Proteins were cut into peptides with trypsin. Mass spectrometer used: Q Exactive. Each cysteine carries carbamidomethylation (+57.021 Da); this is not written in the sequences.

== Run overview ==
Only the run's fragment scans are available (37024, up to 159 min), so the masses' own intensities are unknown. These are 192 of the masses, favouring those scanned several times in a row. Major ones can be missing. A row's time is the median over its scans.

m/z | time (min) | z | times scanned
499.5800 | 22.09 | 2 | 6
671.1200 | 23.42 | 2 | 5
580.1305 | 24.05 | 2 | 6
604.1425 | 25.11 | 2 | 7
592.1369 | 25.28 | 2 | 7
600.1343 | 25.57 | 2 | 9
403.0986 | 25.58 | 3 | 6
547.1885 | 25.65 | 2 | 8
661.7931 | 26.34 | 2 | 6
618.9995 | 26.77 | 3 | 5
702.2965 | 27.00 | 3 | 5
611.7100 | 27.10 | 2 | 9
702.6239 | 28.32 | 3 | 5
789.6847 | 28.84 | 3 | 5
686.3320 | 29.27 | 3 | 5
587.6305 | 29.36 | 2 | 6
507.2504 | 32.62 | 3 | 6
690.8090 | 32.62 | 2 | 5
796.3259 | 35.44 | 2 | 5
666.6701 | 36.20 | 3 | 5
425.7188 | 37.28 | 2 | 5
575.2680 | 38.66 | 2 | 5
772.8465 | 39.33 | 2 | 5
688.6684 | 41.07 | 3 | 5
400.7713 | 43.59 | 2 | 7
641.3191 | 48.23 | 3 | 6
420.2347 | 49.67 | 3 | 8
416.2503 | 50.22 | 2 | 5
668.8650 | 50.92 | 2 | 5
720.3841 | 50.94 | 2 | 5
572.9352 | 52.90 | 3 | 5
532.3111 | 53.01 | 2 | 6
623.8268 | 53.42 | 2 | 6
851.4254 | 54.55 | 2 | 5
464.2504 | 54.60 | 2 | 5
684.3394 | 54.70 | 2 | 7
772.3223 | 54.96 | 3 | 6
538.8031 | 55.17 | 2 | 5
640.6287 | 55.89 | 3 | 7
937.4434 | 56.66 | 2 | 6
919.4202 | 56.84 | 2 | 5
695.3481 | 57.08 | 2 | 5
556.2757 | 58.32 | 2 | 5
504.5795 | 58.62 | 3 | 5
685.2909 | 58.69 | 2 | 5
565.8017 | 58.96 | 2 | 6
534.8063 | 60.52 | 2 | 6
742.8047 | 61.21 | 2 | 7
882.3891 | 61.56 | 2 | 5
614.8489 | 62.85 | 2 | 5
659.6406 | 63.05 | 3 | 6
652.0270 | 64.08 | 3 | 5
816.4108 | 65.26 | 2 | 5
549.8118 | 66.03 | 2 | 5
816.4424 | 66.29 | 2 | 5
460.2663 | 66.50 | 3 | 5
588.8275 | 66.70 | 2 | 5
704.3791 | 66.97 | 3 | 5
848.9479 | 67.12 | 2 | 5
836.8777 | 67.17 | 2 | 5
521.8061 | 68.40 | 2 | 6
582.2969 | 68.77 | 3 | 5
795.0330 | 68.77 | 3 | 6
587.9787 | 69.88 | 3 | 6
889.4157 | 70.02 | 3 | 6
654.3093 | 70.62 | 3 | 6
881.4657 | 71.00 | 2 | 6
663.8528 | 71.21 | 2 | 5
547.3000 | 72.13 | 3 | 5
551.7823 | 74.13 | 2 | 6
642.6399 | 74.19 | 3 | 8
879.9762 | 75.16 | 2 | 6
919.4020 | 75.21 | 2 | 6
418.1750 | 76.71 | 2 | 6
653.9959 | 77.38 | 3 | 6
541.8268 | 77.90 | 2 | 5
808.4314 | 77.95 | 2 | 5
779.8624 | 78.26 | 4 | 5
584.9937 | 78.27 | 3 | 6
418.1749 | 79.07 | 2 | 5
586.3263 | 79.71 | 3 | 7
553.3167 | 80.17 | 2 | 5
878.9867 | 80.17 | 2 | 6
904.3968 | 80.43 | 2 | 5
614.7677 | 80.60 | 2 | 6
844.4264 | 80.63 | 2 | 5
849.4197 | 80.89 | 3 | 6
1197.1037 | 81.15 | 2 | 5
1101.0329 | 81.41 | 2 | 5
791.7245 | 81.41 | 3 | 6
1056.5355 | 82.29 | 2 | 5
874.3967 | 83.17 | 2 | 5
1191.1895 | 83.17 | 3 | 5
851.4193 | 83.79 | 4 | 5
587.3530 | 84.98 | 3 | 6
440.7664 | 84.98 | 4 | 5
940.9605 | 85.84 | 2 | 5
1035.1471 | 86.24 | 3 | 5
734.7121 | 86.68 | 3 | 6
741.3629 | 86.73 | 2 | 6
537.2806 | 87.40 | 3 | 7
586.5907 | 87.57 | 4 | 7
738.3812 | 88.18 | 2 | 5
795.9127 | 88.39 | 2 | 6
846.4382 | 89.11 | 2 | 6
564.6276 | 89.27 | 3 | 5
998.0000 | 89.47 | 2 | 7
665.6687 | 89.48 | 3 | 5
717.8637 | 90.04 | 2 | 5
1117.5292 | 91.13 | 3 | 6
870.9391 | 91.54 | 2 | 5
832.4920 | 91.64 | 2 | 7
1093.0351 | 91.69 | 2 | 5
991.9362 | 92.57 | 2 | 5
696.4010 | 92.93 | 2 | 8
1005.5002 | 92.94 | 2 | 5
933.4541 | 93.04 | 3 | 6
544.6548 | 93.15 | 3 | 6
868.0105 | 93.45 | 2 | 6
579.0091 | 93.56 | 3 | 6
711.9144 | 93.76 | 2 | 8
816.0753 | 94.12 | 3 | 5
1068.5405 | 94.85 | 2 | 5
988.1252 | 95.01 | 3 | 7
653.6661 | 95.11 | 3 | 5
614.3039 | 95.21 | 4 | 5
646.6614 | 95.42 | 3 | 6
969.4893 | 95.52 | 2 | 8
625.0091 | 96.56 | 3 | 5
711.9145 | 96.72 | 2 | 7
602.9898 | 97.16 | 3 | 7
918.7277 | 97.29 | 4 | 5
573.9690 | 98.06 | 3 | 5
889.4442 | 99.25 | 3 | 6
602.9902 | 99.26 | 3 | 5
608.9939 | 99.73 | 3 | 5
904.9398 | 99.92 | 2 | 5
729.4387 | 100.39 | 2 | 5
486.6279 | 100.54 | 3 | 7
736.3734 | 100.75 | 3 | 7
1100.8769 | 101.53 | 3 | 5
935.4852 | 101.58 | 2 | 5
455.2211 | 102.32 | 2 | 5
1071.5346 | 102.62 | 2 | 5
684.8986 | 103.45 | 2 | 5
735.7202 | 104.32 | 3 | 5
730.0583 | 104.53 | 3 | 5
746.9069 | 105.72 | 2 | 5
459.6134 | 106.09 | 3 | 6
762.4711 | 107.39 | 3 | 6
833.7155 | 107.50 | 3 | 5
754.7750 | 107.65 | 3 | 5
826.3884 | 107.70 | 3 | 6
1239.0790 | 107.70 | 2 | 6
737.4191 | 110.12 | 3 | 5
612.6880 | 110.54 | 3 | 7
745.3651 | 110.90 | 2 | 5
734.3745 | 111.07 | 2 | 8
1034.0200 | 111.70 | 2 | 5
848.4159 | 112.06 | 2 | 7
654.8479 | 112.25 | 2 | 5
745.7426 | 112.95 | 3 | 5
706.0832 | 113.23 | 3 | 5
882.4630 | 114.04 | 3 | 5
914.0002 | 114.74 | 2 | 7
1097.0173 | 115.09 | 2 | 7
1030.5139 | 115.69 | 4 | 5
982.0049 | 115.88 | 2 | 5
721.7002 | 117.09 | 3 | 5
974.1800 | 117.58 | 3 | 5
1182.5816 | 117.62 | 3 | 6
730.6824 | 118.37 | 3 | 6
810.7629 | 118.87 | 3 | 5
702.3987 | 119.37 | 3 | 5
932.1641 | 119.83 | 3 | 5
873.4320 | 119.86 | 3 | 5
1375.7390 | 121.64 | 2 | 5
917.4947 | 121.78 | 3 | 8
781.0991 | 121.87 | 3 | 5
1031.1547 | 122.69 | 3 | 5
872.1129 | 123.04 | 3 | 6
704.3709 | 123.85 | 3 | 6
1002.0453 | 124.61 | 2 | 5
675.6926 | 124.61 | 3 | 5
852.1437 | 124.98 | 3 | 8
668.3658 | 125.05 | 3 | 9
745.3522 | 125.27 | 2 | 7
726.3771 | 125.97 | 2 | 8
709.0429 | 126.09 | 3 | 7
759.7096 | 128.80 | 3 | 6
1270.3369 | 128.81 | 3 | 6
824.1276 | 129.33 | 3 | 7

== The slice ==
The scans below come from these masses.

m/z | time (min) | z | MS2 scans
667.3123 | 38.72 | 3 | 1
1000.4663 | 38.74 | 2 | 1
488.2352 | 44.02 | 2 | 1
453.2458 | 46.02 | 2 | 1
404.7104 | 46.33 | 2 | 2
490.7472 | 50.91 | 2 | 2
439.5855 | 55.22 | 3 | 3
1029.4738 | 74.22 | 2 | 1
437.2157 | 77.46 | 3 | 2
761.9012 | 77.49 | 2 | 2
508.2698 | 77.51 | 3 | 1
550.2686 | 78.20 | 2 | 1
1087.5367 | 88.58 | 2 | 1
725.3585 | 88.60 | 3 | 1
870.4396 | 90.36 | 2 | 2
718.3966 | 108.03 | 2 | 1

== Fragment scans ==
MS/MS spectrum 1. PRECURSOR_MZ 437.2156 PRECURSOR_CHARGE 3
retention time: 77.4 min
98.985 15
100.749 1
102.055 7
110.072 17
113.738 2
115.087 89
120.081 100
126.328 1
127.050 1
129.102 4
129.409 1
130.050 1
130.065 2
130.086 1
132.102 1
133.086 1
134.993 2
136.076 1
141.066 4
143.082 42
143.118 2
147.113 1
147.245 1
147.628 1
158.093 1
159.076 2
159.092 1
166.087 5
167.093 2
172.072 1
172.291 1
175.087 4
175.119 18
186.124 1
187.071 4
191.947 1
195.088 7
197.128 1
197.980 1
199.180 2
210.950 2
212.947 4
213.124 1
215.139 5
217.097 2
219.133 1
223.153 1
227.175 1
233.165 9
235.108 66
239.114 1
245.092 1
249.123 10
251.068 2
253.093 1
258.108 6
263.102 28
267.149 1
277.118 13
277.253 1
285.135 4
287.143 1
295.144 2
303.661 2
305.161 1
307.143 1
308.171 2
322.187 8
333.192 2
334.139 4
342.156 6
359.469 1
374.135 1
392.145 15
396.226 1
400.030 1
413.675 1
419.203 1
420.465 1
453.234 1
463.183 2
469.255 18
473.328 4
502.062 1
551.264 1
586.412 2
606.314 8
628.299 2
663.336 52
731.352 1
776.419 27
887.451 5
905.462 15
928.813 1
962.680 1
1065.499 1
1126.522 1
Top candidate: unknown

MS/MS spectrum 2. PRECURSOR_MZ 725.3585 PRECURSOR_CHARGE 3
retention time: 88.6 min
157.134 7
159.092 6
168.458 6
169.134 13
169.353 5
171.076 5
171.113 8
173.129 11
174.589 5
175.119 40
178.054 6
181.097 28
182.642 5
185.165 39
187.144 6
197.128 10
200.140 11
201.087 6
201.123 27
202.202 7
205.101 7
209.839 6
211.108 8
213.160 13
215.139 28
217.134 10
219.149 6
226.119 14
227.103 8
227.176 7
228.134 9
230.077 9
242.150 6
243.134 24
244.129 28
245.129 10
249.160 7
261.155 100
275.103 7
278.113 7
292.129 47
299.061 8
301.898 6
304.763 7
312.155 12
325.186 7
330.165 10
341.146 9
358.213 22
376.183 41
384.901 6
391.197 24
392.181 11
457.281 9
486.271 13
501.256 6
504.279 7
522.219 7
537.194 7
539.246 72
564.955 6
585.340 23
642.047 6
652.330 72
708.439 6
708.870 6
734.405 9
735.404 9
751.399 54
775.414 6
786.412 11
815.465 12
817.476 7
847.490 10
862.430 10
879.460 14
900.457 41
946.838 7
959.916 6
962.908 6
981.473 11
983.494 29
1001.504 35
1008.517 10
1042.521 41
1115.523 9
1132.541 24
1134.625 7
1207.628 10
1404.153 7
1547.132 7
Top candidate: VPFLQSGGNTMYQVLYDNK
Certainty: very high, 99%
Peak annotations: y2 = 261.155; y4 = 539.246; y5 = 652.330; y6 = 751.399; YQ internal = 292.129; y3 = 376.183; y8 = 1042.521; b9 = 900.457; VL-CO internal = 185.165; b10 = 1001.504; b10-H2O = 983.494; y2-NH3 = 244.129; b11 = 1132.541; YQV internal = 391.197; b5 = 585.340; PFL internal = 358.213; y7 = 879.460; PFLQ internal = 486.271; VL internal = 213.160; a2 = 169.134; QV-CO internal = 200.140; LYD internal = 392.181; b8 = 786.412; PF internal = 245.129; PF-CO internal = 217.134; b2 = 197.128; y7-NH3 = 862.430; b11-NH3 = 1115.523; DN internal = 230.077; b4 = 457.281; QV internal = 228.134; YQVL internal = 504.279; y4-NH3 = 522.219; LQ internal = 242.150

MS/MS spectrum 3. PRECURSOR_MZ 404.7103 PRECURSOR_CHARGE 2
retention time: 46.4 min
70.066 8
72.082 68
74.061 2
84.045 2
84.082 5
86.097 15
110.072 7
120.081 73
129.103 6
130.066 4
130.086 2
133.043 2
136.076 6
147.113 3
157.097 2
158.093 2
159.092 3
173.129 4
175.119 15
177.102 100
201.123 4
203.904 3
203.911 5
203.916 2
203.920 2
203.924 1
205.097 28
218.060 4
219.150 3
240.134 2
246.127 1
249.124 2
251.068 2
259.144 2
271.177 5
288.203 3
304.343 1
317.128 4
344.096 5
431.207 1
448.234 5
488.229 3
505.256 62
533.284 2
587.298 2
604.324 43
Top candidate: GFVGCIR
Certainty: very high, 99%
Peak annotations: a2 = 177.102; imm. F = 120.081; imm. V = 72.082; y4 = 505.256; y5 = 604.324; b2 = 205.097; imm. L/I = 86.097; y1 = 175.119; VG-CO internal = 129.103; y3 = 448.234; y2-NH3 = 271.177; GC internal = 218.060; VGC internal = 317.128; y2 = 288.203; y4-NH3 = 488.229; VG internal = 157.097; y1-NH3 = 158.093; imm. C(cam) = 133.043; y5-NH3 = 587.298; y3-NH3 = 431.207

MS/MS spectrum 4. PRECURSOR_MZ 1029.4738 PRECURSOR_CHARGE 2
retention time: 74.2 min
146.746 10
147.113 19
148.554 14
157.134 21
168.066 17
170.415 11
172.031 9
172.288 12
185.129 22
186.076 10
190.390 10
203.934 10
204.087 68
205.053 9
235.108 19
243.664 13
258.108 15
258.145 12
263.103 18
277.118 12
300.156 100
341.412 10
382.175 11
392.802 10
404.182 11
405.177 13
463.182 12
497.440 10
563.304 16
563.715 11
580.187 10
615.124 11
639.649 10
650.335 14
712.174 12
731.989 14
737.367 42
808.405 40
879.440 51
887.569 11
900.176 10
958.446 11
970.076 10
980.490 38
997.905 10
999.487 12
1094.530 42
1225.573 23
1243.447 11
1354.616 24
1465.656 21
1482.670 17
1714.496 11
Top candidate: ALDFEQEMNTAASSSSLEK
Certainty: very high, 99%
Peak annotations: b3 = 300.156; y9 = 879.440; y11 = 1094.530; y7 = 737.367; y8 = 808.405; y10 = 980.490; y13 = 1354.616; y12 = 1225.573; b2 = 185.129; a2 = 157.134; y14-NH3 = 1465.656; DF-CO internal = 235.108; y1 = 147.113; DF internal = 263.103; y14 = 1482.670; y5 = 563.304; EQ internal = 258.108; y6 = 650.335; FEQ internal = 405.177; FE internal = 277.118; y2-H2O = 258.145

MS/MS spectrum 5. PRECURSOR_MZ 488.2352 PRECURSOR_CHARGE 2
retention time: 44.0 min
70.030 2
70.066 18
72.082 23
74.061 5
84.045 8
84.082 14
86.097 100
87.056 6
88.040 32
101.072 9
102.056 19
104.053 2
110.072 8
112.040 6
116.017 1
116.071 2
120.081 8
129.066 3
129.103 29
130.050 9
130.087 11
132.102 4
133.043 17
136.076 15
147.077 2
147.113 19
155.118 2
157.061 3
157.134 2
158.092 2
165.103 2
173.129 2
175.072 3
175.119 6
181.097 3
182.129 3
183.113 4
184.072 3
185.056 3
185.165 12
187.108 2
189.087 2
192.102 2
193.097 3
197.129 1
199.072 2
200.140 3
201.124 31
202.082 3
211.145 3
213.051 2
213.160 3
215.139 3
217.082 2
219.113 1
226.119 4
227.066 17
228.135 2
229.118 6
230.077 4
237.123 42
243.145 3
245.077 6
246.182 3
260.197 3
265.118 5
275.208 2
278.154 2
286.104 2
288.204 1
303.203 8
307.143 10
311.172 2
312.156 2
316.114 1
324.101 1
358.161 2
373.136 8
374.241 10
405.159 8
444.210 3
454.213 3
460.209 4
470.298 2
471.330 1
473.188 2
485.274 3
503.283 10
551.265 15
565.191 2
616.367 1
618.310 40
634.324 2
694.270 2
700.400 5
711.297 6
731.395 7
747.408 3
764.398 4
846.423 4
Top candidate: [Acetyl]-SDLDEAGVK
Certainty: very high, 99%
Peak annotations: imm. L/I = 86.097; y6 = 618.310; imm. D = 88.040; y1-H2O = 129.103; imm. V = 72.082; y1 = 147.113; a1 = 102.056; b2-H2O = 227.066; imm. K-NH3 = 84.082; y1-NH3 = 130.087; y4 = 374.241; y5 = 503.283; b1 = 130.050; y3 = 303.203; DEAG internal = 373.136; imm. E-H2O = 84.045; y7 = 731.395; b2 = 245.077; y8 = 846.423; y5-H2O = 485.274; y2 = 246.182; AGV internal = 228.135; a2 = 217.082; b4 = 473.188; b3 = 358.161; DEA internal = 316.114

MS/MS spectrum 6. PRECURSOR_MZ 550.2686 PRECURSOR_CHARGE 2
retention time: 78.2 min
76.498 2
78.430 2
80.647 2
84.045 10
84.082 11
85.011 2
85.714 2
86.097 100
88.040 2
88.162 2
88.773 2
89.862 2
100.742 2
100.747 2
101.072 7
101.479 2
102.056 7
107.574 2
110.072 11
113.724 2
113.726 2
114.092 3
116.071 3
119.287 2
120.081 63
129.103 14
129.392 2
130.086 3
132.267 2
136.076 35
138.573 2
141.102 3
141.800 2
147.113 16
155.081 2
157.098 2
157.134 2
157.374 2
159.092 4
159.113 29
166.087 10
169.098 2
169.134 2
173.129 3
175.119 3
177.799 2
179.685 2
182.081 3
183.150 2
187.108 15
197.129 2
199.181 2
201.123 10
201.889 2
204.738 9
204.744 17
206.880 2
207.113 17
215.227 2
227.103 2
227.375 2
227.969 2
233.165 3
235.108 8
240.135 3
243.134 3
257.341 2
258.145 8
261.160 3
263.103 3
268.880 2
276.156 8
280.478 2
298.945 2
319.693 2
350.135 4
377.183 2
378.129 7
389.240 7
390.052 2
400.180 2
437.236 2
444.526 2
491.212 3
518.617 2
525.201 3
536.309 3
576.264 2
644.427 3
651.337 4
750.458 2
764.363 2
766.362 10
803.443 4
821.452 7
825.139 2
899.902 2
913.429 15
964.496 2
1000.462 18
Top candidate: VSFDDFLEK
Certainty: very high, 99%
Peak annotations: imm. L/I = 86.097; imm. F = 120.081; a2 = 159.113; y8 = 1000.462; SF-CO internal = 207.113; y1 = 147.113; b2 = 187.108; y7 = 913.429; y1-H2O = 129.103; imm. K-NH3 = 84.082; y6 = 766.362; imm. E-H2O = 84.045; y2-H2O = 258.145; y2 = 276.156; SF internal = 235.108; y3 = 389.240; FDD internal = 378.129; imm. E = 102.056; SFD internal = 350.135; y5 = 651.337; FL-CO internal = 233.165; y1-NH3 = 130.086; FD internal = 263.103; y4 = 536.309; LE internal = 243.134; FL internal = 261.160; FDDF internal = 525.201; DDFL internal = 491.212; b2-H2O = 169.098; imm. D = 88.040

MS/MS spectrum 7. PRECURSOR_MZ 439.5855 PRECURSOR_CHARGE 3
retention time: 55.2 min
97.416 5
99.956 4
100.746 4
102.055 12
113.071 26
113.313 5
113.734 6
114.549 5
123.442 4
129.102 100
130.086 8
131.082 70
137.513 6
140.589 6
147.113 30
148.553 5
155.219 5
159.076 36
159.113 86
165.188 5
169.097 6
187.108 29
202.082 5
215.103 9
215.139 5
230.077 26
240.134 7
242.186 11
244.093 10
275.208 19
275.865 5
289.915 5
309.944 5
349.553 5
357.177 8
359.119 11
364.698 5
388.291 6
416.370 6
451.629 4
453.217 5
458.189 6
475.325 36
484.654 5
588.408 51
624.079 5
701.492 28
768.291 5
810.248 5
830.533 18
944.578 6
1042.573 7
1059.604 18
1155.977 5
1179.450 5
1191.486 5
Top candidate: ASVDNEILSLKK
Certainty: very high, 99%
Peak annotations: y1-H2O = 129.102; SV-CO internal = 159.113; a2 = 131.082; y5 = 588.408; y4 = 475.325; b2 = 159.076; y1 = 147.113; SV internal = 187.108; y6 = 701.492; DN internal = 230.077; y2 = 275.208; y9 = 1059.604; y7 = 830.533; imm. E = 102.055; LK internal = 242.186; DNE internal = 359.119; NE internal = 244.093; VD internal = 215.103; NEI internal = 357.177; y1-NH3 = 130.086; b3-H2O = 240.134; y9-NH3 = 1042.573; SV-H2O internal = 169.097; VDNE internal = 458.189; y3 = 388.291; y8 = 944.578; DN-CO internal = 202.082

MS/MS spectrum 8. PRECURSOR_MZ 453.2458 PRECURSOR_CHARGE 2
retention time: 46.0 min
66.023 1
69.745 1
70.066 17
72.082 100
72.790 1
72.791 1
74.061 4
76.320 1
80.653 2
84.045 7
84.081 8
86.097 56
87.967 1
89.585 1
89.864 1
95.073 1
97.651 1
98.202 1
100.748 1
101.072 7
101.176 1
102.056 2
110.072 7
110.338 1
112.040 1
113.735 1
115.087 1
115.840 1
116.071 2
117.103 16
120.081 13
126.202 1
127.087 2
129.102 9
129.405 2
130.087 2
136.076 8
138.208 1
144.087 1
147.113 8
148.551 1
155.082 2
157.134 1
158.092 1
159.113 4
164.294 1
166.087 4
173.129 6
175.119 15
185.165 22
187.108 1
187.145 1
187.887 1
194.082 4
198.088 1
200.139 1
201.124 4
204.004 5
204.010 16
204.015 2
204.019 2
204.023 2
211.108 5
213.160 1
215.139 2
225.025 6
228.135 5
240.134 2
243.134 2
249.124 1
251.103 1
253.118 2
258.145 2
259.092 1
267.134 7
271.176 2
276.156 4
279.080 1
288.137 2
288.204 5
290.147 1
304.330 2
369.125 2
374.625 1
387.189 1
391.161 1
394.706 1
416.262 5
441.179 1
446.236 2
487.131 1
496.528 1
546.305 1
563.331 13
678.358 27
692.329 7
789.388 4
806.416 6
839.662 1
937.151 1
Top candidate: VQDFQIR
Certainty: high, 95%
Peak annotations: imm. V = 72.082; imm. L/I = 86.097; y5 = 678.358; y1 = 175.119; y4 = 563.331; imm. F = 120.081; imm. Q-NH3 = 84.045; imm. Q = 101.072; y6 = 806.416; y2 = 288.204; b2-NH3 = 211.108; y3 = 416.262; b2 = 228.135; y6-NH3 = 789.388; y2-NH3 = 271.176; QDF internal = 391.161; a2 = 200.139; y1-NH3 = 158.092; y4-NH3 = 546.305; y6-H2O^2 = 394.706

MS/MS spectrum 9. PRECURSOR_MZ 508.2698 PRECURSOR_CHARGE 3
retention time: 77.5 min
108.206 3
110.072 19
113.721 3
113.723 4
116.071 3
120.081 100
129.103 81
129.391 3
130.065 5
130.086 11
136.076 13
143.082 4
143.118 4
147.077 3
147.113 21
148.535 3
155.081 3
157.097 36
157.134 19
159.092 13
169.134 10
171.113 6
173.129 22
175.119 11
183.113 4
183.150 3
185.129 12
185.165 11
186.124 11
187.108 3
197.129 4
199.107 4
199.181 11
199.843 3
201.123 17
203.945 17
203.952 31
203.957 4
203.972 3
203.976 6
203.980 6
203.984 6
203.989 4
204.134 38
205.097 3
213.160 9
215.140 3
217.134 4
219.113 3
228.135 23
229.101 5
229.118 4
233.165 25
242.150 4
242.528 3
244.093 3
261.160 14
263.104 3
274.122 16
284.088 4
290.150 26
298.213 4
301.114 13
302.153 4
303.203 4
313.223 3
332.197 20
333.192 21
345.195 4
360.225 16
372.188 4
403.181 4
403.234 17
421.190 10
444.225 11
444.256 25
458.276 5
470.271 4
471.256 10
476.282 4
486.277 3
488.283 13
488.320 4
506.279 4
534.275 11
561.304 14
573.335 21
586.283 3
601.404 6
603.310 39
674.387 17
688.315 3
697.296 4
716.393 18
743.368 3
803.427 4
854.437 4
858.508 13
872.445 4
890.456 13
Top candidate: IFAAMVSSLDQGVGK
Certainty: very high, 99%
Peak annotations: imm. F = 120.081; y1-H2O = 129.103; y6 = 603.310; y2 = 204.134; FAA internal = 290.150; a2 = 233.165; y1 = 147.113; b3 = 332.197; y7 = 716.393; b4 = 403.234; AAM internal = 274.122; y4 = 360.225; b2 = 261.160; y9 = 890.456; y5 = 488.283; DQG internal = 301.114; y1-NH3 = 130.086; b5 = 534.275; y2-H2O = 186.124; FAAM internal = 421.190; y5-NH3 = 471.256; a5 = 506.279; y3 = 303.203; y9-H2O = 872.445; y8 = 803.427; AMV internal = 302.153; SSLD internal = 403.181; y2-NH3 = 187.108; y6-NH3 = 586.283

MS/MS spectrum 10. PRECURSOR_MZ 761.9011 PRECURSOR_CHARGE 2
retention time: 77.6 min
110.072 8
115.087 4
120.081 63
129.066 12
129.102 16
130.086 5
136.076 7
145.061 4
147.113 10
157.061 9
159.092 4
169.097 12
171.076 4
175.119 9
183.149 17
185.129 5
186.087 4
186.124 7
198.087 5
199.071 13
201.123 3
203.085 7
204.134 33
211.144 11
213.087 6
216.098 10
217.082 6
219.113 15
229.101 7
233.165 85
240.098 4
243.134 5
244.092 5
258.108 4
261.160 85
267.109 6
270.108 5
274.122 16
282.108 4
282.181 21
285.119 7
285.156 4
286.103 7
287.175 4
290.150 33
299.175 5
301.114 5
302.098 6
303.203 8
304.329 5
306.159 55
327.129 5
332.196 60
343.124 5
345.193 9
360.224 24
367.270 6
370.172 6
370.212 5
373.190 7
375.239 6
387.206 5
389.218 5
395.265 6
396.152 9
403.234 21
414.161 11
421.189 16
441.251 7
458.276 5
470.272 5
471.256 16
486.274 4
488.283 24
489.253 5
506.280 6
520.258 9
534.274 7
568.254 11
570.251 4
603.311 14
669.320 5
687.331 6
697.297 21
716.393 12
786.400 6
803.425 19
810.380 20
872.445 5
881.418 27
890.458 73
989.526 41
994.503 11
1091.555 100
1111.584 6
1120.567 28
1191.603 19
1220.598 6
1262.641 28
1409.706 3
Same neutral mass as scan 9, at another charge and at about the same time. Shared peaks include scan 9's y2, y3, y4, y5, y6, y7, y8 and y9.
Top candidate: IFAAMVSSLDQGVGK
Certainty: very high, 99%
Peak annotations: a2 = 233.165; b2 = 261.160; y9 = 890.458; imm. F = 120.081; b3 = 332.196; y10 = 989.526; FAA internal = 290.150; y2 = 204.134; y13 = 1262.641; y11 = 1120.567; y4 = 360.224; y5 = 488.283; b4 = 403.234; y12 = 1191.603; y8 = 803.425; AAM internal = 274.122; FAAM internal = 421.189; y1-H2O = 129.102; y5-NH3 = 471.256; FA internal = 219.113; y6 = 603.311; y7 = 716.393; DQ-CO internal = 216.098; y1 = 147.113; y3 = 303.203; AAMV internal = 373.190; AM internal = 203.085; b5 = 534.274; y2-H2O = 186.124; b12 = 1220.598; y8-NH3 = 786.400; a4 = 375.239; a5 = 506.280; y9-H2O = 872.445; y1-NH3 = 130.086; DQ internal = 244.092; DQG internal = 301.114; QG internal = 186.087; QGV internal = 285.156; y14 = 1409.706; SL internal = 201.123

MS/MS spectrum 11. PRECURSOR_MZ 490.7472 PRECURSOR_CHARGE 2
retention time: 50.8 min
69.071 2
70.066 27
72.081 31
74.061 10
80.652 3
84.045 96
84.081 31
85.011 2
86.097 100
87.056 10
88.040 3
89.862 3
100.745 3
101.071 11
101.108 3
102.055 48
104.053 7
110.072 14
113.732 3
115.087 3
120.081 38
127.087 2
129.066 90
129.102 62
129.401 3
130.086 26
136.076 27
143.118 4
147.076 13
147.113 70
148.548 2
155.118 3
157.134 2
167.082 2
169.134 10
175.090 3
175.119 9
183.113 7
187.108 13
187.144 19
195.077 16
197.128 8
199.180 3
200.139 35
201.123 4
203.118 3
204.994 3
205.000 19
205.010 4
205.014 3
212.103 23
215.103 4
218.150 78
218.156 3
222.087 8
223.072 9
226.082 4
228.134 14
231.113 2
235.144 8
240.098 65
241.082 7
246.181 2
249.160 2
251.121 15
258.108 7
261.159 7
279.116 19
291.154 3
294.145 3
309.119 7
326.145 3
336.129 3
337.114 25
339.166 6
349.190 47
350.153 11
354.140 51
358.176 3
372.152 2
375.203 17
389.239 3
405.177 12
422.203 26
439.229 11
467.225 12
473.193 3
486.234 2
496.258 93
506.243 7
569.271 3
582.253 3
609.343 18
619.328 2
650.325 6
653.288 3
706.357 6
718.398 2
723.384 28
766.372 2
Top candidate: EQNIFMAK
Certainty: high, 95%
Peak annotations: imm. L/I = 86.097; imm. E-H2O = 84.045; y4 = 496.258; y2 = 218.150; y1 = 147.113; b2-H2O = 240.098; y1-H2O = 129.102; b3-H2O = 354.140; a1 = 102.055; y3 = 349.190; imm. F = 120.081; y2-H2O = 200.139; imm. K-NH3 = 84.081; y6 = 723.384; y1-NH3 = 130.086; FM internal = 279.116; y5 = 609.343; NIF internal = 375.203; FM-CO internal = 251.121; NI internal = 228.134; b4-H2O = 467.225; FMA internal = 350.153; imm. Q = 101.071; imm. N = 87.056; b2-NH3 = 241.082; NIFM internal = 506.243; IF internal = 261.159; b2 = 258.108; imm. M = 104.053; y6-NH3 = 706.357; y2-NH3 = 201.123; imm. K = 101.108; b3 = 372.152

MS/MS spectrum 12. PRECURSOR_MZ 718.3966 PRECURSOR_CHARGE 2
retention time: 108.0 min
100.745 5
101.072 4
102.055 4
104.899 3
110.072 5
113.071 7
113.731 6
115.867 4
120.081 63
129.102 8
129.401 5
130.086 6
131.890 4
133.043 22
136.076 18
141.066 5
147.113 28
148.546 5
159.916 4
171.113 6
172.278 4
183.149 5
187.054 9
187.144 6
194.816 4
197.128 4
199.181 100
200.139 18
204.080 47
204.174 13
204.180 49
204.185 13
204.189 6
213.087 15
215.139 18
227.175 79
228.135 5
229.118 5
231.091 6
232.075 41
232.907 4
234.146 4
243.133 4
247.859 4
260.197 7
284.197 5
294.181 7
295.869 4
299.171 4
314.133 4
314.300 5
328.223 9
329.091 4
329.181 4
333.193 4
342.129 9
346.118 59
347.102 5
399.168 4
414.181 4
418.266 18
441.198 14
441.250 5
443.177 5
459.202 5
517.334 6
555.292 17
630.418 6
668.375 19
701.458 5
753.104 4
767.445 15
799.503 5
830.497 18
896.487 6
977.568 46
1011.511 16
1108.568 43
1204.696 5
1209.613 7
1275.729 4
Top candidate: ILTPDEVINFFK
Certainty: very high, 99%
Peak annotations: a2 = 199.181; b2 = 227.175; imm. F = 120.081; y9 = 1108.568; y1 = 147.113; y5 = 668.375; y4 = 555.292; y8 = 1011.511; y6 = 767.445; PDEV internal = 441.198; PDE internal = 342.129; b3 = 328.223; y1-H2O = 129.102; y10 = 1209.613; y2 = 294.181; y7 = 896.487; y1-NH3 = 130.086; TPDE internal = 443.177; y3 = 441.250; imm. E = 102.055; TPD internal = 314.133

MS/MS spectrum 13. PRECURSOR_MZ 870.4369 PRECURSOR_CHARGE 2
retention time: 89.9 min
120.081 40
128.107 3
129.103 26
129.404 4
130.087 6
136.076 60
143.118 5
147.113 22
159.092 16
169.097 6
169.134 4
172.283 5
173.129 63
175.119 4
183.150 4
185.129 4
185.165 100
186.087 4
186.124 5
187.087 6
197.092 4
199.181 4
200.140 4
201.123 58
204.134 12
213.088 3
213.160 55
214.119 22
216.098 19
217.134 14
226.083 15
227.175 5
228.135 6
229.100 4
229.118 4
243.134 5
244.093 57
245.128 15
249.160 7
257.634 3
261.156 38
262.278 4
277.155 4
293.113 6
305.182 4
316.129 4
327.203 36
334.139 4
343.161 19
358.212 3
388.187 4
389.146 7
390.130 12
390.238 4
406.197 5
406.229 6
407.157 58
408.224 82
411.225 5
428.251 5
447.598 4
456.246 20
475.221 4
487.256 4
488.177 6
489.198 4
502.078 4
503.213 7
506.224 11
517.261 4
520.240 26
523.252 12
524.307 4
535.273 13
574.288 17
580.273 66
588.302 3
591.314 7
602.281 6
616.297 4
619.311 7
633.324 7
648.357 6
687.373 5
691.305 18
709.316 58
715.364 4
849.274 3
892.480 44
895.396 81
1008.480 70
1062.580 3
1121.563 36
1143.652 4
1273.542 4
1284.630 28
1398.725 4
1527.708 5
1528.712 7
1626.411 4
Top candidate: IVNEYLLWEGDFGGK
Certainty: very high, 99%
Peak annotations: a2 = 185.165; y4 = 408.224; y8 = 895.396; y9 = 1008.480; y6 = 580.273; imm. Y = 136.076; y7 = 709.316; NEY internal = 407.157; NE internal = 244.093; b2 = 213.160; imm. F = 120.081; y3 = 261.156; y10 = 1121.563; b3 = 327.203; y11 = 1284.630; y1-H2O = 129.103; NEYL internal = 520.240; y1 = 147.113; VN internal = 214.119; b4 = 456.246; VNE internal = 343.161; NE-CO internal = 216.098; y7-H2O = 691.305; imm. W = 159.092; NE-H2O internal = 226.083; y2 = 204.134; y5 = 523.252; y5-NH3 = 506.224; a5 = 591.314; y13+i = 1528.712; YL-CO internal = 249.160; b5 = 619.311; NEY-H2O internal = 389.146; y1-NH3 = 130.087; b5-NH3 = 602.281; EY internal = 293.113; WEGD internal = 488.177; y13 = 1527.708; a4 = 428.251; y2-H2O = 186.124; LL internal = 227.175; EYL internal = 406.197; b6-NH3 = 715.364; YL internal = 277.155; WE internal = 316.129; LL-CO internal = 199.181; EYL-H2O internal = 388.187; YLL internal = 390.238

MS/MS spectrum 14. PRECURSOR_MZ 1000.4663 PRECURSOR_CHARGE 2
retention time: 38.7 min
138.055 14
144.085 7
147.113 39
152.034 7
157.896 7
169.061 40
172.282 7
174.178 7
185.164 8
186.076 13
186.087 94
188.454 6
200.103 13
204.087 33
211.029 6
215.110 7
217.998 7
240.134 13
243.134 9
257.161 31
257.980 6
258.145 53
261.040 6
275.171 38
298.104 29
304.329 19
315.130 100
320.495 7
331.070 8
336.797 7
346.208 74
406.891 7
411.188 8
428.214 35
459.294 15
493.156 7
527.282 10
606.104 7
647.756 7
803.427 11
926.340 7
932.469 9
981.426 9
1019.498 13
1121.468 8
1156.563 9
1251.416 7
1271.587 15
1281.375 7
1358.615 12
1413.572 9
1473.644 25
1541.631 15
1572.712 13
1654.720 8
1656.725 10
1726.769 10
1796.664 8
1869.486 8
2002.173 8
Top candidate: GQELVDSDHSESEQIAQK
Certainty: very high, 99%
Peak annotations: b3 = 315.130; b2 = 186.087; y3 = 346.208; y2-NH3 = 258.145; b2-NH3 = 169.061; y1 = 147.113; y2 = 275.171; b4 = 428.214; y2-H2O = 257.161; b3-NH3 = 298.104; y13 = 1473.644; b14 = 1541.631; y11 = 1271.587; y4 = 459.294; AQ internal = 200.103; y9 = 1019.498; y14 = 1572.712; y12 = 1358.615; y7 = 803.427; b5 = 527.282; y10 = 1156.563; b13 = 1413.572; y8 = 932.469; EL internal = 243.134; b9 = 981.426; b15 = 1654.720; b4-NH3 = 411.188

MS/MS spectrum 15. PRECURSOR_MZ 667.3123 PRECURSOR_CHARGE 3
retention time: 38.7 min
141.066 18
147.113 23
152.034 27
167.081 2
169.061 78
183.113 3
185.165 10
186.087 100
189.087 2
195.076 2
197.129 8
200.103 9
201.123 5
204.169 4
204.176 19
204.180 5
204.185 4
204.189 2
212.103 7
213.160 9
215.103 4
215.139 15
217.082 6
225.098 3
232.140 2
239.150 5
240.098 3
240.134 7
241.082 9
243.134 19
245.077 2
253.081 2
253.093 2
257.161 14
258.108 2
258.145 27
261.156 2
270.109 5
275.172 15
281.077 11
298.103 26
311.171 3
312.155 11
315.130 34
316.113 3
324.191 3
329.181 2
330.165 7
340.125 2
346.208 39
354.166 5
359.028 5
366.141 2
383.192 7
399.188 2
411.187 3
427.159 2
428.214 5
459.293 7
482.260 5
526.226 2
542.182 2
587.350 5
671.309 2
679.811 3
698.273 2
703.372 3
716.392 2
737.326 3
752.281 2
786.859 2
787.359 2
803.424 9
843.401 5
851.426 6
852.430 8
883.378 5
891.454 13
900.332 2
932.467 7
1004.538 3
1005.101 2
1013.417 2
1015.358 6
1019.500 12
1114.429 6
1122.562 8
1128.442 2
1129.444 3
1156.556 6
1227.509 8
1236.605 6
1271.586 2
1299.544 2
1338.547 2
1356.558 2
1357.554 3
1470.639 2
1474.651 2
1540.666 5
The same neutral mass as scan 14, at another charge and at about the same time. The peaks in common include scan 14's y2, y3, y4, y7, y8, y9, y10 and y11.
Top candidate: GQELVDSDHSESEQIAQK
Certainty: very high, 99%
Peak annotations: b2 = 186.087; b2-NH3 = 169.061; y3 = 346.208; b3 = 315.130; y2-NH3 = 258.145; b3-NH3 = 298.103; y1 = 147.113; EL internal = 243.134; y2 = 275.172; EL-CO internal = 215.139; y2-H2O = 257.161; y9 = 1019.500; LV-CO internal = 185.165; AQ internal = 200.103; y7 = 803.424; LV internal = 213.160; y4 = 459.293; y8 = 932.467; y10 = 1156.556; SE internal = 217.082; b4 = 428.214; y5 = 587.350; y15^2 = 843.401; VD internal = 215.103; b4-NH3 = 411.187; y12^2 = 679.811; y13^2 = 737.326; HS internal = 225.098; QE-H2O internal = 240.098; y14^2+i = 787.359; SDHS internal = 427.159; y6 = 716.392; SE-CO internal = 189.087; QE internal = 258.108; y3-NH3 = 329.181; y14^2 = 786.859; SDH internal = 340.125; y11 = 1271.586; DH internal = 253.093
Probable co-eluting peptide: LSEISTSVQQNK (2+, m/z 667.35): b2 = 201.123; y2 = 261.156; b3 = 330.165; y6 = 703.372; y8 = 891.454; y9 = 1004.538

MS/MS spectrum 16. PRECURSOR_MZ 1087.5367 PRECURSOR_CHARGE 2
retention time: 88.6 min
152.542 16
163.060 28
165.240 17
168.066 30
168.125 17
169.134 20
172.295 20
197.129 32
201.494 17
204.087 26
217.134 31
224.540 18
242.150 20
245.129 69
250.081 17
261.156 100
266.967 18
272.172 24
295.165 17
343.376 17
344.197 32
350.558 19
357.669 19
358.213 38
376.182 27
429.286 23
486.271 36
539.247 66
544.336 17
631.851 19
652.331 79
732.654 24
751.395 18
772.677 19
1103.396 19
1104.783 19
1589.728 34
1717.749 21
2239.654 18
Same neutral mass as scan 2, at another charge and at about the same time. The peaks in common include that scan's b2, y2, y3, y4, y5 and y6.
Top candidate: VPFLQSGGNTMYQVLYDNK
Certainty: high, 90%
Peak annotations: y2 = 261.156; y5 = 652.331; y4 = 539.247; PFL internal = 358.213; PFLQ internal = 486.271; y14 = 1589.728; b3 = 344.197; b2 = 197.129; y3 = 376.182; a2 = 169.134; y6 = 751.395

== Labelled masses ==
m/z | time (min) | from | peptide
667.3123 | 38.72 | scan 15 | GQELVDSDHSESEQIAQK
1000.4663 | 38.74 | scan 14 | GQELVDSDHSESEQIAQK
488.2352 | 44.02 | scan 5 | [Acetyl]-SDLDEAGVK
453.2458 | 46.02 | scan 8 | VQDFQIR
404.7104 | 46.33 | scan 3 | GFVGCIR
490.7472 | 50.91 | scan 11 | EQNIFMAK
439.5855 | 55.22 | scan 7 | ASVDNEILSLKK
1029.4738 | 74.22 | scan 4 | ALDFEQEMNTAASSSSLEK
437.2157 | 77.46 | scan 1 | unlabelled
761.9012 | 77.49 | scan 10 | IFAAMVSSLDQGVGK
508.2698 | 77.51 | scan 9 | IFAAMVSSLDQGVGK
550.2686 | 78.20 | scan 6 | VSFDDFLEK
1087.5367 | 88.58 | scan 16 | VPFLQSGGNTMYQVLYDNK
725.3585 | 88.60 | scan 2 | VPFLQSGGNTMYQVLYDNK
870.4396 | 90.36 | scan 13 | IVNEYLLWEGDFGGK
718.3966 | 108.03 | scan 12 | ILTPDEVINFFK